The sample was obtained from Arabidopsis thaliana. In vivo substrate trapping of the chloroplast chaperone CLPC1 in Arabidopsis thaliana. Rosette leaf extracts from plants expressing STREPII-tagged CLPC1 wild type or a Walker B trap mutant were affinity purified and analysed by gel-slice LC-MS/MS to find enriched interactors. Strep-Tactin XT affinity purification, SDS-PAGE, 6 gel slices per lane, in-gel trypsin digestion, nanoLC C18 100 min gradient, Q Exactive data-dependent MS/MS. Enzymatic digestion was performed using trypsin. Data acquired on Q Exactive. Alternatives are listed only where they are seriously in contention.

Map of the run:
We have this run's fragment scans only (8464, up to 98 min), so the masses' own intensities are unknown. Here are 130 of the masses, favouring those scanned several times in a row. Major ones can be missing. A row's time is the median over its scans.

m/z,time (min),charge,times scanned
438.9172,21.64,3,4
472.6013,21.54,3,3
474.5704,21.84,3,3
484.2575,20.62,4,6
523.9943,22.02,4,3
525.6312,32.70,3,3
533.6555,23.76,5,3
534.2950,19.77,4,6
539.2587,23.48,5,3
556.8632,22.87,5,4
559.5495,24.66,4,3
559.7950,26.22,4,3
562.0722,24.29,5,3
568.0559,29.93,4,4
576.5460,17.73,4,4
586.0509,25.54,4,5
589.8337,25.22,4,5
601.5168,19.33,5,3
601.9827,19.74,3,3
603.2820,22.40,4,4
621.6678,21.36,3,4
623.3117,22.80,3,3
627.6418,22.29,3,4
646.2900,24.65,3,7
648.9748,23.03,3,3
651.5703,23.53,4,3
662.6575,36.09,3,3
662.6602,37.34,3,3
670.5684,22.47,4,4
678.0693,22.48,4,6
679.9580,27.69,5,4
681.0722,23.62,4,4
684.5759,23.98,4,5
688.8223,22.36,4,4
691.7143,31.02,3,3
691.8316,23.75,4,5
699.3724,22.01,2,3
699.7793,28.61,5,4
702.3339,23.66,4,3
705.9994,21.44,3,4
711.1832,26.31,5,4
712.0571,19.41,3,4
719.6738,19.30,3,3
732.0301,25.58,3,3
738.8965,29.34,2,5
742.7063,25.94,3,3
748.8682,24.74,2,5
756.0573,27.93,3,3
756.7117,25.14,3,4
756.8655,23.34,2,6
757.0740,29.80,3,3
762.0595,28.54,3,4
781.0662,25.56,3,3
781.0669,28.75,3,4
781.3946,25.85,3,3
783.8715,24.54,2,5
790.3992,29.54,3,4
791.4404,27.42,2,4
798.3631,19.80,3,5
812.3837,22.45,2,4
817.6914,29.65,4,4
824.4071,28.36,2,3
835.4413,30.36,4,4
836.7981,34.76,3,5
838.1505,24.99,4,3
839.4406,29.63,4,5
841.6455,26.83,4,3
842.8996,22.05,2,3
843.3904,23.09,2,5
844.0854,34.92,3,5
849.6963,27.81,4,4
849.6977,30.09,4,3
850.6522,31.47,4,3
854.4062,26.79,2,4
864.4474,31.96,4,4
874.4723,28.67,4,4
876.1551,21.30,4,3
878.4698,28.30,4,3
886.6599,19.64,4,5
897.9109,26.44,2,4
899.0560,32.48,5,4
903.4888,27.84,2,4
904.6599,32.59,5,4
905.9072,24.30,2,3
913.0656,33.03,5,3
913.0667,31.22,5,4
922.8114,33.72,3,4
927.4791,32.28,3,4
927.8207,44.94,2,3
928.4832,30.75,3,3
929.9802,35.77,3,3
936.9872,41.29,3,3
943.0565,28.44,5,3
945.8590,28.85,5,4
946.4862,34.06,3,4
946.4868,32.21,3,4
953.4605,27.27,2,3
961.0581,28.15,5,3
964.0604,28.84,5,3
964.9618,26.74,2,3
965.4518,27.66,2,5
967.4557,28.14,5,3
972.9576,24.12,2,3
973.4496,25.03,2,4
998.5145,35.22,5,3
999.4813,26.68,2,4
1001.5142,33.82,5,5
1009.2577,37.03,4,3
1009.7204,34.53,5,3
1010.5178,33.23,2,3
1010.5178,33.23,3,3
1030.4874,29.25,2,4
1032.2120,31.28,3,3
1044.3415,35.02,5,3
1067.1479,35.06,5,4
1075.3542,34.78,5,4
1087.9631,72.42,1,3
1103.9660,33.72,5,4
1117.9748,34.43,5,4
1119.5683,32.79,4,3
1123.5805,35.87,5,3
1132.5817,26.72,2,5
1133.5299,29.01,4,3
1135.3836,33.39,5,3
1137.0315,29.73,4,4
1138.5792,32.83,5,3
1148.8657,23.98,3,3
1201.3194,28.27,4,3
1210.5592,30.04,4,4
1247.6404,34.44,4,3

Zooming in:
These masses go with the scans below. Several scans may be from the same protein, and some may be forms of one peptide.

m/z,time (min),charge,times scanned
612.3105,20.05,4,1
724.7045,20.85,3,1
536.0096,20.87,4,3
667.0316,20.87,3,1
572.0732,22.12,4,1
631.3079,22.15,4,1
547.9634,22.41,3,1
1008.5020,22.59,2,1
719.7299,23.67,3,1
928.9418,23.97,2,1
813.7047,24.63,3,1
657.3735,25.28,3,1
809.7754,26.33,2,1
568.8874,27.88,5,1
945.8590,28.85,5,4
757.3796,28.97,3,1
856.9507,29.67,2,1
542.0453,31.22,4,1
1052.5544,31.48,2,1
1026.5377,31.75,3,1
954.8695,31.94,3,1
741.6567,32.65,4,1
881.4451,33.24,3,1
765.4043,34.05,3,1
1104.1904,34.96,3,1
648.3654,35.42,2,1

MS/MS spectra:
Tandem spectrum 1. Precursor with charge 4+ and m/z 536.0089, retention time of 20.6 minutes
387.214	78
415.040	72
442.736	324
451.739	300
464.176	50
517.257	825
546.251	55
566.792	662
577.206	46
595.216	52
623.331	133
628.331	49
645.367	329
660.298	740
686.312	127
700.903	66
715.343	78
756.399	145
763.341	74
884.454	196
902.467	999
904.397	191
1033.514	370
Peaks accounted for: nothing assigned
Top candidate: none found

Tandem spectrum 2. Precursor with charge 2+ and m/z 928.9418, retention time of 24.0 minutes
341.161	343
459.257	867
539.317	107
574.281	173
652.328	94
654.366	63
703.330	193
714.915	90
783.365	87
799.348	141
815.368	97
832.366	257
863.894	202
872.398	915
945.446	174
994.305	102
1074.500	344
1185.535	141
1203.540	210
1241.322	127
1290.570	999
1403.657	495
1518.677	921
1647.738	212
Peaks accounted for: 1290.570 y(12); 1518.677 y(14); 872.398 y(16)^2; 459.257 y(5); 1403.657 y(13); 1074.500 y(10); 832.366 y(8); 1203.540 y(11); 863.894 y(16)-17^2; 703.330 y(7); 945.446 y(9); 574.281 y(6); 1185.535 y(11)-18; 815.368 y(15)-17^2
Top candidate: LPQDLSEEIEEDPTGGK, probability 99%
Source protein: Spliceosome-associated protein 130 A (SAP130A, P0DKL4)

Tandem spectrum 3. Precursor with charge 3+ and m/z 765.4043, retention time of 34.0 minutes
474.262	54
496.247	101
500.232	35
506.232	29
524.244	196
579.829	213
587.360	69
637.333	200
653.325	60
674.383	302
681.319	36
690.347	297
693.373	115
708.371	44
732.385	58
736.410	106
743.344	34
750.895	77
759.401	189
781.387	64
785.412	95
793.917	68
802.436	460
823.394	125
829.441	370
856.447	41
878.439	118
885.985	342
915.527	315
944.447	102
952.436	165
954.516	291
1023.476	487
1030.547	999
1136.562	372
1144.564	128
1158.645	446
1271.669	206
Peaks accounted for: 1030.547 y(9); 1023.476 b(10); 802.436 y(7); 1158.645 y(10); 1136.562 b(11); 829.441 y(15)^2; 885.985 y(16)^2; 915.527 y(8); 674.383 y(6); 690.347 b(13)^2; 954.516 y(17)^2; 579.829 y(10)^2; 637.333 b(6); 524.244 b(5); 759.401 precursor-18^3; 952.436 b(9); 823.394 b(8); 736.410 y(13)^2; 785.412 y(7)-17; 587.360 y(5); 793.917 y(14)^2; 474.262 y(4); 708.371 b(7); 506.232 b(5)-18
Top candidate: TDGLHIADEAIKDIQSLVAER, probability 99%
Source protein: DNA topoisomerase (At4g31210, F4JRX3)

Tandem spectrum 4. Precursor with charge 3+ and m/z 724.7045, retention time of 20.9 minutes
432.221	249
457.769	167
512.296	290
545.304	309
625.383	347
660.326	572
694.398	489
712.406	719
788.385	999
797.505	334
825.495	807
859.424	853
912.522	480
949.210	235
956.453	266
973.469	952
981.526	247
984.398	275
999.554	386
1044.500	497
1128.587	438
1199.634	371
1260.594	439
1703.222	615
Peaks accounted for: 788.385 y(6); 973.469 y(8); 859.424 y(7); 825.495 b(7); 712.406 b(6); 660.326 y(5); 1044.500 y(9); 694.398 b(6)-18; 912.522 b(8); 1260.594 y(11); 1128.587 b(10); 999.554 b(9); 1199.634 b(11); 625.383 b(5); 545.304 y(4); 512.296 b(4); 956.453 y(8)-17; 432.221 y(3)
Top candidate: RLNQLSISSEANAQDIEQR, probability 99%
Source protein: DNA topoisomerase (At4g31210, F4JRX3)

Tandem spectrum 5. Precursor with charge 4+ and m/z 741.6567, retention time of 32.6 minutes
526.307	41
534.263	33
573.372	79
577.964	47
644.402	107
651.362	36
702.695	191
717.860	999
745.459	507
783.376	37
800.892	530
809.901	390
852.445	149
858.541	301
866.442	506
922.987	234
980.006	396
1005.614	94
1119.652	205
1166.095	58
Peaks accounted for: 717.860 b(12)^2; 800.892 b(14)-18^2; 745.459 y(7); 866.442 b(15)^2; 980.006 b(17)^2; 809.901 b(14)^2; 858.541 y(8); 922.987 b(16)^2; 1119.652 y(10); 702.695 b(18)^3; 644.402 y(6); 1005.614 y(9); 573.372 y(5); 577.964 b(15)^3
Top candidate: RFPRPLQYSSSDPSLLNFITATAILR, probability 90%
Source protein: Ubiquitin-activating enzyme E1 1 (UBA1, P93028)

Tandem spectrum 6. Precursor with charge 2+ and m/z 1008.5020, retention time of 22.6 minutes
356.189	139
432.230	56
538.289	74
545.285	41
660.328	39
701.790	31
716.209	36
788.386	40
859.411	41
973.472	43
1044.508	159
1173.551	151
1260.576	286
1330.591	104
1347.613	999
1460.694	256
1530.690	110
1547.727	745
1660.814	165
Compared with scan 4, this peptide measures about 156.10 Da lighter. Shared peaks include that scan's y(5), y(6), y(7), y(8), y(9) and y(11). Shifted by that mass: that scan's b(4) to 356.189 (b(3) here).
Peaks accounted for: 1347.613 y(12); 1547.727 y(14); 1260.576 y(11); 1460.694 y(13); 1660.814 y(15); 1044.508 y(9); 1173.551 y(10); 356.189 b(3); 1530.690 y(14)-17; 1330.591 y(12)-17; 538.289 b(5)-18; 973.472 y(8); 859.411 y(7); 788.386 y(6); 660.328 y(5)
Top candidate: LNQLSISSEANAQDIEQR, probability 99%
Source protein: DNA topoisomerase (At4g31210, F4JRX3)

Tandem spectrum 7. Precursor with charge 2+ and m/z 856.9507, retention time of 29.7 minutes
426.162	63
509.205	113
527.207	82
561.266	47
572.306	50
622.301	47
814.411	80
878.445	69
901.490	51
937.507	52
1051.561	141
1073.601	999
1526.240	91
Peaks accounted for: 1073.601 y(10); 509.205 b(4)-18; 527.207 b(4); 426.162 b(3)
Top candidate: YFDTIPVASSIC[+57.0215]VLK, probability 60%
Source protein: Spliceosome-associated protein 130 A (SAP130A, P0DKL4), if the peptide is right

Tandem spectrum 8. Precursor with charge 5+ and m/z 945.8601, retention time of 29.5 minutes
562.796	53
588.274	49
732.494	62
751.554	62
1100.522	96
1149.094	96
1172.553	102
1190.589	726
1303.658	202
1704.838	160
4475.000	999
Peaks accounted for: 1190.589 y(10); 1704.838 y(14); 588.274 y(5)-17
Top candidate: TTGGQVYC[+57.0215]YYPFSALSDPPKLYNDLK[+42.0106]WNITRPQGFEAVMR, probability 45% or TTGGQVYC[+57.0215]YYPFSALSDPPK[+42.0106]LYNDLKWNITRPQGFEAVMR, probability 5% or [+42.0106]-TTGGQVYC[+57.0215]YYPFSALSDPPKLYNDLKWNITRPQGFEAVMR, probability 5%
Source protein: Protein transport protein SEC24 C (SEC24C, Q9M081), if the peptide is right

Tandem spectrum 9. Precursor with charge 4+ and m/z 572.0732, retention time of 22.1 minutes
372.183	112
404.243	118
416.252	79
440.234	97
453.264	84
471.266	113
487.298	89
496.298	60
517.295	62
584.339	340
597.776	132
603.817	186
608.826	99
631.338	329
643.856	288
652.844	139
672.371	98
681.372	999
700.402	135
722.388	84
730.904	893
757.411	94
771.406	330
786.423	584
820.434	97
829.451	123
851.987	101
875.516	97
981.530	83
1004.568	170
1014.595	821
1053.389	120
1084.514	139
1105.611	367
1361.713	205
Peaks accounted for: 681.372 y(12)^2; 730.904 y(13)^2; 786.423 y(14)-17^2; 1105.611 y(9); 584.339 b(7); 643.856 y(11)-18^2; 1361.713 y(12); 1004.568 y(8); 652.844 y(11)^2; 404.243 y(3); 608.826 y(10)-17^2; 672.371 y(12)-18^2; 875.516 y(7); 722.388 y(13)-17^2
Top candidate: LSGGVAVIQVGAQTETELKEKK, probability 90%
Source protein: Chaperonin 60 subunit beta 1, chloroplastic (CPN60B1, P21240) (or a close relative)

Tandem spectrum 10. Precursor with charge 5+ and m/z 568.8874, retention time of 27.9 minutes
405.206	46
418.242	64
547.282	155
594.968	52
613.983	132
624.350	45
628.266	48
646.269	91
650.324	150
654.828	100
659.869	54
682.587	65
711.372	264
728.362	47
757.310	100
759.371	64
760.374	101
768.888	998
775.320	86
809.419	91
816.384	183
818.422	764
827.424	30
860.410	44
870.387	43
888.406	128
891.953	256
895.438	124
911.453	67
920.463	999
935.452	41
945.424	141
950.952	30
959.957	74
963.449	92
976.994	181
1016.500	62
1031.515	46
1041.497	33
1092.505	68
Peaks accounted for: 920.463 y(15)^2; 768.888 y(12)^2; 818.422 y(13)^2; 711.372 y(11)^2; 891.953 y(14)^2; 976.994 y(16)^2; 547.282 y(4); 613.983 y(15)^3; 888.406 b(8); 760.374 y(12)-17^2; 654.828 y(10)^2; 809.419 y(6); 911.453 y(15)-18^2; 418.242 y(3); 1016.500 b(18)^2; 594.968 y(14)^3; 405.206 y(6)^2; 860.410 a(8); 870.387 b(8)-18; 1041.497 b(10)-17
Top candidate: LEGDRESTLGFVDLLRDDYVEKDR, probability 90%
Source protein: Ribulose bisphosphate carboxylase large chain (rbcL, O03042)

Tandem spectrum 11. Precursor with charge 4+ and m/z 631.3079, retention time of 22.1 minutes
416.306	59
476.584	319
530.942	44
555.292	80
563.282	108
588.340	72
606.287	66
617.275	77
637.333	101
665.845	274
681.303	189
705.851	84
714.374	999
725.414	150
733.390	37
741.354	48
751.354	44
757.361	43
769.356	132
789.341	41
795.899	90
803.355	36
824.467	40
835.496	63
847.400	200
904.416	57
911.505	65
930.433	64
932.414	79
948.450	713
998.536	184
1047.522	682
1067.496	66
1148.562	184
Peaks accounted for: 714.374 y(13)^2; 476.584 y(13)^3; 665.845 y(12)^2; 998.536 y(9); 725.414 y(6); 769.356 b(7); 637.333 y(11)^2; 795.899 y(14)^2; 705.851 y(13)-17^2; 555.292 y(10)-17^2; 932.414 b(8); 588.340 y(5); 606.287 b(6); 911.505 y(8); 416.306 y(3); 904.416 a(8); 741.354 a(7); 751.354 b(7)-18; 530.942 y(14)^3; 824.467 y(7)
Top candidate: YTGGQVYYYPGFQSSVHGDKLR, probability 99%
Source protein: Protein transport protein SEC24 A (SEC24A, Q9SFU0)

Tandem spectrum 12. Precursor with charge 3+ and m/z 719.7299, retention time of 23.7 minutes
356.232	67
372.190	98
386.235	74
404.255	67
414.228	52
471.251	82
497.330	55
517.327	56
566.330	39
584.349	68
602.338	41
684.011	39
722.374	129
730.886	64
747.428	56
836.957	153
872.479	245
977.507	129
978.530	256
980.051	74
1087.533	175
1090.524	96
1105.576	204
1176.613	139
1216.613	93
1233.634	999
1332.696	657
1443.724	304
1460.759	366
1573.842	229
Against scan 9, this peptide measures about 128.10 Da lighter. Shared peaks include that scan's b(7). Moved by the same mass: that scan's y(7) to 747.428 (y(6) here), y(9) to 977.507 (y(8) here), y(12) to 1233.634 (y(11) here).
Peaks accounted for: 1233.634 y(11); 1332.696 y(12); 1460.759 y(13); 1443.724 y(13)-17; 872.479 y(16)^2; 1573.842 y(14); 1105.576 y(9); 836.957 y(15)^2; 1176.613 y(10); 977.507 y(8); 722.374 y(13)-17^2; 1216.613 y(11)-17; 386.235 y(3)-18; 584.349 b(7); 404.255 y(3); 730.886 y(13)^2; 747.428 y(6); 517.327 y(4); 414.228 b(5); 566.330 b(7)-18
Top candidate: LSGGVAVIQVGAQTETELKEK, probability 99%
Source protein: Chaperonin 60 subunit beta 1, chloroplastic (CPN60B1, P21240) (or a close relative)

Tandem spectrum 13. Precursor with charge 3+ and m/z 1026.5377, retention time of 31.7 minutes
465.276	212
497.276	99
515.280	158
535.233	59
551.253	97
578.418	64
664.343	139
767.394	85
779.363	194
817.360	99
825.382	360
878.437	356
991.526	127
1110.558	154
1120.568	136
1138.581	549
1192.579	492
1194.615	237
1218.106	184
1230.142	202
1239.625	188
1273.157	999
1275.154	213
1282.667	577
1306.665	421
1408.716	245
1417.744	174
Peaks accounted for: nothing assigned
Top candidate: no confident match

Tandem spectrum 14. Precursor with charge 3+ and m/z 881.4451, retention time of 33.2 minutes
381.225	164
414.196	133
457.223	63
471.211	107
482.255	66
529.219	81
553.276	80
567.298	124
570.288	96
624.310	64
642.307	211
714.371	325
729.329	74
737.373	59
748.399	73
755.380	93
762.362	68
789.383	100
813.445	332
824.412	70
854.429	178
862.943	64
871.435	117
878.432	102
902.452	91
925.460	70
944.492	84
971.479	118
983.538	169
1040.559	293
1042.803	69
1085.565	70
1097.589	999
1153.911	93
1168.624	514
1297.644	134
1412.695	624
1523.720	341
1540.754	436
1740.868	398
Peaks accounted for: 1097.589 y(10); 1412.695 y(13); 1168.624 y(11); 1540.754 y(14); 1740.868 y(16); 1523.720 y(14)-17; 813.445 y(6); 714.371 y(5); 1040.559 y(9); 642.307 b(6); 983.538 y(8); 381.225 y(3); 1297.644 y(12); 414.196 b(4); 567.298 y(4); 971.479 b(9)-18; 471.211 int FWH; 755.380 b(7); 902.452 b(8); 1085.565 b(10)-17; 762.362 y(14)-17^2; 624.310 b(6)-18; 737.373 b(7)-18
Top candidate: IGQDLDLFSIQDEAGGGLVFWHPK, probability 99%
Source protein: Threonine--tRNA ligase, chloroplastic/mitochondrial 2 (EMB2761, F4IFC5)

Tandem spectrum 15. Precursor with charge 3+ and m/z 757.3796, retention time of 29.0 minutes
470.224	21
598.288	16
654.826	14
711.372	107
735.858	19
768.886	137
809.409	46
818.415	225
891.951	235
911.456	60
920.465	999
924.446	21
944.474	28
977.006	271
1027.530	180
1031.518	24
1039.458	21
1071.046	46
Relative to scan 10, the neutral mass is about 570.28 Da lighter. Shared peaks include that scan's y(6), y(10)^2, y(11)^2, y(12)^2, y(13)^2, y(14)^2, y(15)^2 and y(16)^2.
Peaks accounted for: 920.465 y(15)^2; 977.006 y(16)^2; 891.951 y(14)^2; 818.415 y(13)^2; 1027.530 y(17)^2; 768.886 y(12)^2; 711.372 y(11)^2; 911.456 y(15)-18^2; 809.409 y(6); 1071.046 y(18)^2; 944.474 b(9)-18; 1039.458 y(8); 470.224 b(5)-18; 924.446 y(7); 598.288 y(9)^2; 654.826 y(10)^2
Top candidate: ESTLGFVDLLRDDYVEKDR, probability 99%
Source protein: Ribulose bisphosphate carboxylase large chain (rbcL, O03042)

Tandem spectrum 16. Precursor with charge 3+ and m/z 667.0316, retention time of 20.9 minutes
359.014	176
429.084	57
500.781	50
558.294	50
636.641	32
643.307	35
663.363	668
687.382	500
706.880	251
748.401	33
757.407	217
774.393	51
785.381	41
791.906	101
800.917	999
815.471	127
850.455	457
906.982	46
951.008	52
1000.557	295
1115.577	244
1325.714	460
Peaks accounted for: 800.917 y(16)^2; 663.363 y(13)^2; 687.382 y(7); 1325.714 y(13); 850.455 y(17)^2; 1000.557 y(10); 706.880 y(14)^2; 1115.577 y(11); 757.407 y(15)^2; 815.471 y(8); 791.906 y(16)-18^2; 500.781 y(10)^2; 558.294 y(11)^2; 906.982 y(18)^2; 748.401 y(15)-18^2
Top candidate: VSLVSTSPIDGQKPGTSGLR, probability 99%
Source protein: Probable phosphoglucomutase, cytoplasmic 2 (At1g70730, Q9SGC1)

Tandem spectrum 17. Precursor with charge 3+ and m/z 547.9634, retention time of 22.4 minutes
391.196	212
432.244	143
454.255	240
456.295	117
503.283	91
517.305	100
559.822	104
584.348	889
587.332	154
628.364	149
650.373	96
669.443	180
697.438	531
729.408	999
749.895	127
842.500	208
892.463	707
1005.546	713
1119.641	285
Peaks accounted for: 729.408 y(7); 1005.546 y(9); 892.463 y(8); 391.196 int NYI; 559.822 y(10)^2; 503.283 y(9)^2
Top candidate: VFNYILYGNGKPTR, probability 90%
Source protein: DNA-directed RNA polymerase subunit beta'' (rpoC2, P56764)

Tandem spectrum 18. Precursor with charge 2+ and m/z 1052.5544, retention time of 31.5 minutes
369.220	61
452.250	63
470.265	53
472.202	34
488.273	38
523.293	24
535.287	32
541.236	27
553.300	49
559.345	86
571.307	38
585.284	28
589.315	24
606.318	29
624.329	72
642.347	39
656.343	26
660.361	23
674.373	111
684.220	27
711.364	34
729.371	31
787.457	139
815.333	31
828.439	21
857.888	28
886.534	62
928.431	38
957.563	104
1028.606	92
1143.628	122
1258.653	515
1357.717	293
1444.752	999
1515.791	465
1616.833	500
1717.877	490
Peaks accounted for: 1444.752 y(14); 1258.653 y(12); 1616.833 y(16); 1717.877 y(17); 1515.791 y(15); 1357.717 y(13); 787.457 y(7); 1143.628 y(11); 674.373 y(6); 957.563 y(9); 1028.606 y(10); 559.345 y(5); 886.534 y(8); 470.265 b(5)-18; 642.347 b(7)-18; 488.273 b(5); 571.307 b(6)-18; 729.371 b(8)-18; 589.315 b(6); 660.361 b(7); 828.439 b(9)-18
Top candidate: ATTLTTASVDDAAVIDDLIAK, probability 99%
Source protein: Ubiquitin-activating enzyme E1 1 (UBA1, P93028)

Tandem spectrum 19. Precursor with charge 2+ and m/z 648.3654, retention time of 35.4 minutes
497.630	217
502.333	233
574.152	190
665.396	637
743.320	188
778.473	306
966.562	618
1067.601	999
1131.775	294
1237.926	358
Peaks accounted for: 1067.601 y(9); 665.396 y(5); 966.562 y(8); 778.473 y(6); 502.333 y(4)
Top candidate: DLTSTLYTLLR, probability 99%
Source protein: Nuclear pore complex protein NUP205 (NUP205, F4KBW6)

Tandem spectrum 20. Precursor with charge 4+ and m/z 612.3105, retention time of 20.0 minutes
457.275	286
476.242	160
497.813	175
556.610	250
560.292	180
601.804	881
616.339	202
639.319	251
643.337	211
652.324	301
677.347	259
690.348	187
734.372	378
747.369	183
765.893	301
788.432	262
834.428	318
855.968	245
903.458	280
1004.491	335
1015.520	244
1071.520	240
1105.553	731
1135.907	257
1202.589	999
Peaks accounted for: 1202.589 y(10); 601.804 y(10)^2; 1105.553 y(9); 734.372 y(20)^3; 1004.491 y(8); 834.428 y(15)^2; 765.893 y(14)^2; 652.324 y(11)^2; 903.458 y(7); 788.432 y(6); 639.319 y(17)^3; 556.610 y(15)^3
Top candidate: ASSTALFTHAGVTPTTDDQIREK, probability 90%
Source protein: hypothetical protein (AT9943_LOCUS8433, A0A7G2EF98)

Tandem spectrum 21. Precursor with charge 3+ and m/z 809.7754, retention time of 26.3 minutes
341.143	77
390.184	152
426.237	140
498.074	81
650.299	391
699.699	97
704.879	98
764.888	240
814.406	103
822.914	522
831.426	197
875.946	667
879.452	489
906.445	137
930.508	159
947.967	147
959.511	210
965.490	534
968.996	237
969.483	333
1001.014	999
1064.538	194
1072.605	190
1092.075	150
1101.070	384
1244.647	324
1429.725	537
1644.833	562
Peaks accounted for: 1001.014 y(19)^2; 1644.833 y(15); 1429.725 y(13); 965.490 y(18)^2; 822.914 y(15)^2; 879.452 y(16)^2; 1101.070 y(21)^2; 1244.647 y(11); 959.511 y(8); 831.426 y(7); 1072.605 y(9); 1092.075 y(21)-18^2; 906.445 y(17)-17^2; 814.406 y(7)-17
Top candidate: LISIATAINTGQGDLKVENVDQK, probability 90%
Source protein: Ubiquitin-activating enzyme E1 1 (UBA1, P93028)

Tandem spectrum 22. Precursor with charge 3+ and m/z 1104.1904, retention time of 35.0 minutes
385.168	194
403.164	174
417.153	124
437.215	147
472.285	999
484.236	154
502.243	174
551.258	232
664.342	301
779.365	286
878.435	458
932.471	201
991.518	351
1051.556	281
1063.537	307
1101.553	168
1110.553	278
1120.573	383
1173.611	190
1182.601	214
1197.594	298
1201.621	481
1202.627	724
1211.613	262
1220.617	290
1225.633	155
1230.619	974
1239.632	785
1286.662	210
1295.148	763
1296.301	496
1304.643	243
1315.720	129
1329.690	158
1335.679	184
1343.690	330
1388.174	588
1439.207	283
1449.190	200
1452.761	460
Peaks accounted for: nothing assigned
Top candidate: no confident match

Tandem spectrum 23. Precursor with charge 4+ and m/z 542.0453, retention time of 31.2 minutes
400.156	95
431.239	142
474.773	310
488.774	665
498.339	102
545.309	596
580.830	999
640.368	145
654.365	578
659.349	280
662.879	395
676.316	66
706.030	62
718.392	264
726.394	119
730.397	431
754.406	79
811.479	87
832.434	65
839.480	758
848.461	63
Peaks accounted for: 580.830 b(10)^2; 839.480 b(7); 488.774 b(8)^2; 545.309 b(9)^2; 654.365 b(11)^2; 730.397 y(6); 659.349 y(5); 718.392 b(12)^2; 431.239 y(3); 726.394 b(6); 811.479 a(7)
Top candidate: FDRPPLLHLAFQALDHFK, probability 99%
Source protein: Ubiquitin-activating enzyme E1 1 (UBA1, P93028)

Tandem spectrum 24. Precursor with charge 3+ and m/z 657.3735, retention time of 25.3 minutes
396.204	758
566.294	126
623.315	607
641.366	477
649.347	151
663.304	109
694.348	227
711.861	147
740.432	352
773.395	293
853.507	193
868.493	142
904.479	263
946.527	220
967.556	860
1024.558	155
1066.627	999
Peaks accounted for: 1066.627 b(11); 967.556 b(10); 396.204 y(8)^2; 623.315 y(6); 641.366 b(6); 740.432 b(7); 773.395 y(8)-18; 904.479 y(9); 694.348 y(7); 853.507 b(8); 566.294 y(5)
Top candidate: GLKENVVLGGVIPAGTGFNK, probability 90%
Source protein: DNA-directed RNA polymerase subunit beta'' (rpoC2, P56764)

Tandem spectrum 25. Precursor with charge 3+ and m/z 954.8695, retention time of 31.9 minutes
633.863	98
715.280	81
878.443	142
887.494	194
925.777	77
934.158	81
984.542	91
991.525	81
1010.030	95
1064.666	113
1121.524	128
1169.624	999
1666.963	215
Peaks accounted for: 1169.624 y(11); 887.494 y(8); 1064.666 b(10); 633.863 b(12)^2
Top candidate: ILRPGLAITEMAVSQLPGQPSAVWTVK, probability 60%
Source protein: Spliceosome-associated protein 130 A (SAP130A, P0DKL4), if the peptide is right

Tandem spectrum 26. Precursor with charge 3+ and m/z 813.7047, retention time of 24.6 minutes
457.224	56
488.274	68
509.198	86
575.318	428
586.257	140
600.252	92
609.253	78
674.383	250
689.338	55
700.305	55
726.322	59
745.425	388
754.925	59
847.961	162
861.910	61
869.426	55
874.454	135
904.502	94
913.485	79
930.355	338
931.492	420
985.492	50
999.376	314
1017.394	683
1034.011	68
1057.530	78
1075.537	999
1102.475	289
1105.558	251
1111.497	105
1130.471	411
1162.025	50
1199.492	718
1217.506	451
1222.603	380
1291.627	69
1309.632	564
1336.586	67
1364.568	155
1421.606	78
Peaks accounted for: 1075.537 y(11); 1199.492 b(12)-18; 1017.394 b(10); 1309.632 y(13); 1217.506 b(12); 575.318 y(5); 931.492 y(9); 1130.471 b(11); 745.425 y(7); 1222.603 y(12); 930.355 b(9); 999.376 b(10)-18; 1102.475 a(11); 674.383 y(6); 1364.568 b(13); 586.257 b(6); 874.454 y(8); 600.252 b(12)-18^2; 509.198 b(10)^2; 913.485 y(9)-18; 609.253 b(12)^2; 1421.606 b(14); 1057.530 y(11)-18; 1291.627 y(13)-18; 488.274 y(4); 1336.586 a(13); 861.910 y(17)-17^2; 457.224 b(5); 700.305 b(7)
Top candidate: RGDGAENDDSLSFGSGEAVSALER, probability 99%
Source protein: T6K12.12 protein (T6K12.12, Q9M8Y2)

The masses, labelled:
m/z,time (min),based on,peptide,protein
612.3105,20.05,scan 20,ASSTALFTHAGVTPTTDDQIREK,hypothetical protein (A0A7G2EF98)
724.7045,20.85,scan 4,RLNQLSISSEANAQDIEQR,DNA topoisomerase (F4JRX3)
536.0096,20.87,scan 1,unassigned,-
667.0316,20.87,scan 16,VSLVSTSPIDGQKPGTSGLR,At1g70730
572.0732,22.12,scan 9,LSGGVAVIQVGAQTETELKEKK,CPN60B1 (or a close relative)
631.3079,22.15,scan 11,YTGGQVYYYPGFQSSVHGDKLR,SEC24A
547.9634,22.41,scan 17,VFNYILYGNGKPTR,rpoC2
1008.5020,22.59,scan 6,LNQLSISSEANAQDIEQR,DNA topoisomerase (F4JRX3)
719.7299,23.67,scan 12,LSGGVAVIQVGAQTETELKEK,CPN60B1 (or a close relative)
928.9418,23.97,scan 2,LPQDLSEEIEEDPTGGK,SAP130A
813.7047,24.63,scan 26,RGDGAENDDSLSFGSGEAVSALER,T6K12.12
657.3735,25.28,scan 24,GLKENVVLGGVIPAGTGFNK,rpoC2
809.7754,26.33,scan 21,LISIATAINTGQGDLKVENVDQK,UBA1
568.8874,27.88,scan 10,LEGDRESTLGFVDLLRDDYVEKDR,rbcL
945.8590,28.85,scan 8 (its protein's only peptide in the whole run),TTGGQVYC[+57.0215]YYPFSALSDPPKLYNDLK[+42.0106]WNITRPQGFEAVMR (only a guess),"SEC24C, if the peptide is right (rests on one peptide)"
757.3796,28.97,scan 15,ESTLGFVDLLRDDYVEKDR,rbcL
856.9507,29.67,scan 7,YFDTIPVASSIC[+57.0215]VLK (uncertain),"SAP130A, if the peptide is right"
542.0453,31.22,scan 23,FDRPPLLHLAFQALDHFK,UBA1
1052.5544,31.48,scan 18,ATTLTTASVDDAAVIDDLIAK,UBA1
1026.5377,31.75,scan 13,unassigned,-
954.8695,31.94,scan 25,ILRPGLAITEMAVSQLPGQPSAVWTVK (uncertain),"SAP130A, if the peptide is right"
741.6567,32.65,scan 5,RFPRPLQYSSSDPSLLNFITATAILR,UBA1
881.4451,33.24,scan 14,IGQDLDLFSIQDEAGGGLVFWHPK,EMB2761
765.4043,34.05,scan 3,TDGLHIADEAIKDIQSLVAER,DNA topoisomerase (F4JRX3)
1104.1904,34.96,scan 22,unassigned,-
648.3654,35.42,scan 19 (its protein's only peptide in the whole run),DLTSTLYTLLR,NUP205 (rests on one peptide)

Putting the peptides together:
- Scans 3, 4 and 6: 3 peptides of DNA topoisomerase (At4g31210, F4JRX3). These scans cover residues 693-711 and 782-802 of its 1284 residues.
- Scans 5, 18, 21 and 23: 4 peptides of Ubiquitin-activating enzyme E1 1 (UBA1, P93028). These scans cover residues 350-367, 385-407, 772-797 and 841-861 of its 1080 residues.
- Scans 9 and 12: 2 peptides of Chaperonin 60 subunit beta 1, chloroplastic (CPN60B1, P21240). These scans cover residues 426-447 of its 600 residues. Each could also come from a close relative.
- Scans 10 and 15: 2 peptides of Ribulose bisphosphate carboxylase large chain (rbcL, O03042). These scans cover residues 335-358 of its 479 residues.
- Scans 17 and 24: 2 peptides of DNA-directed RNA polymerase subunit beta'' (rpoC2, P56764). These scans cover residues 810-823 and 1306-1325 of its 1376 residues.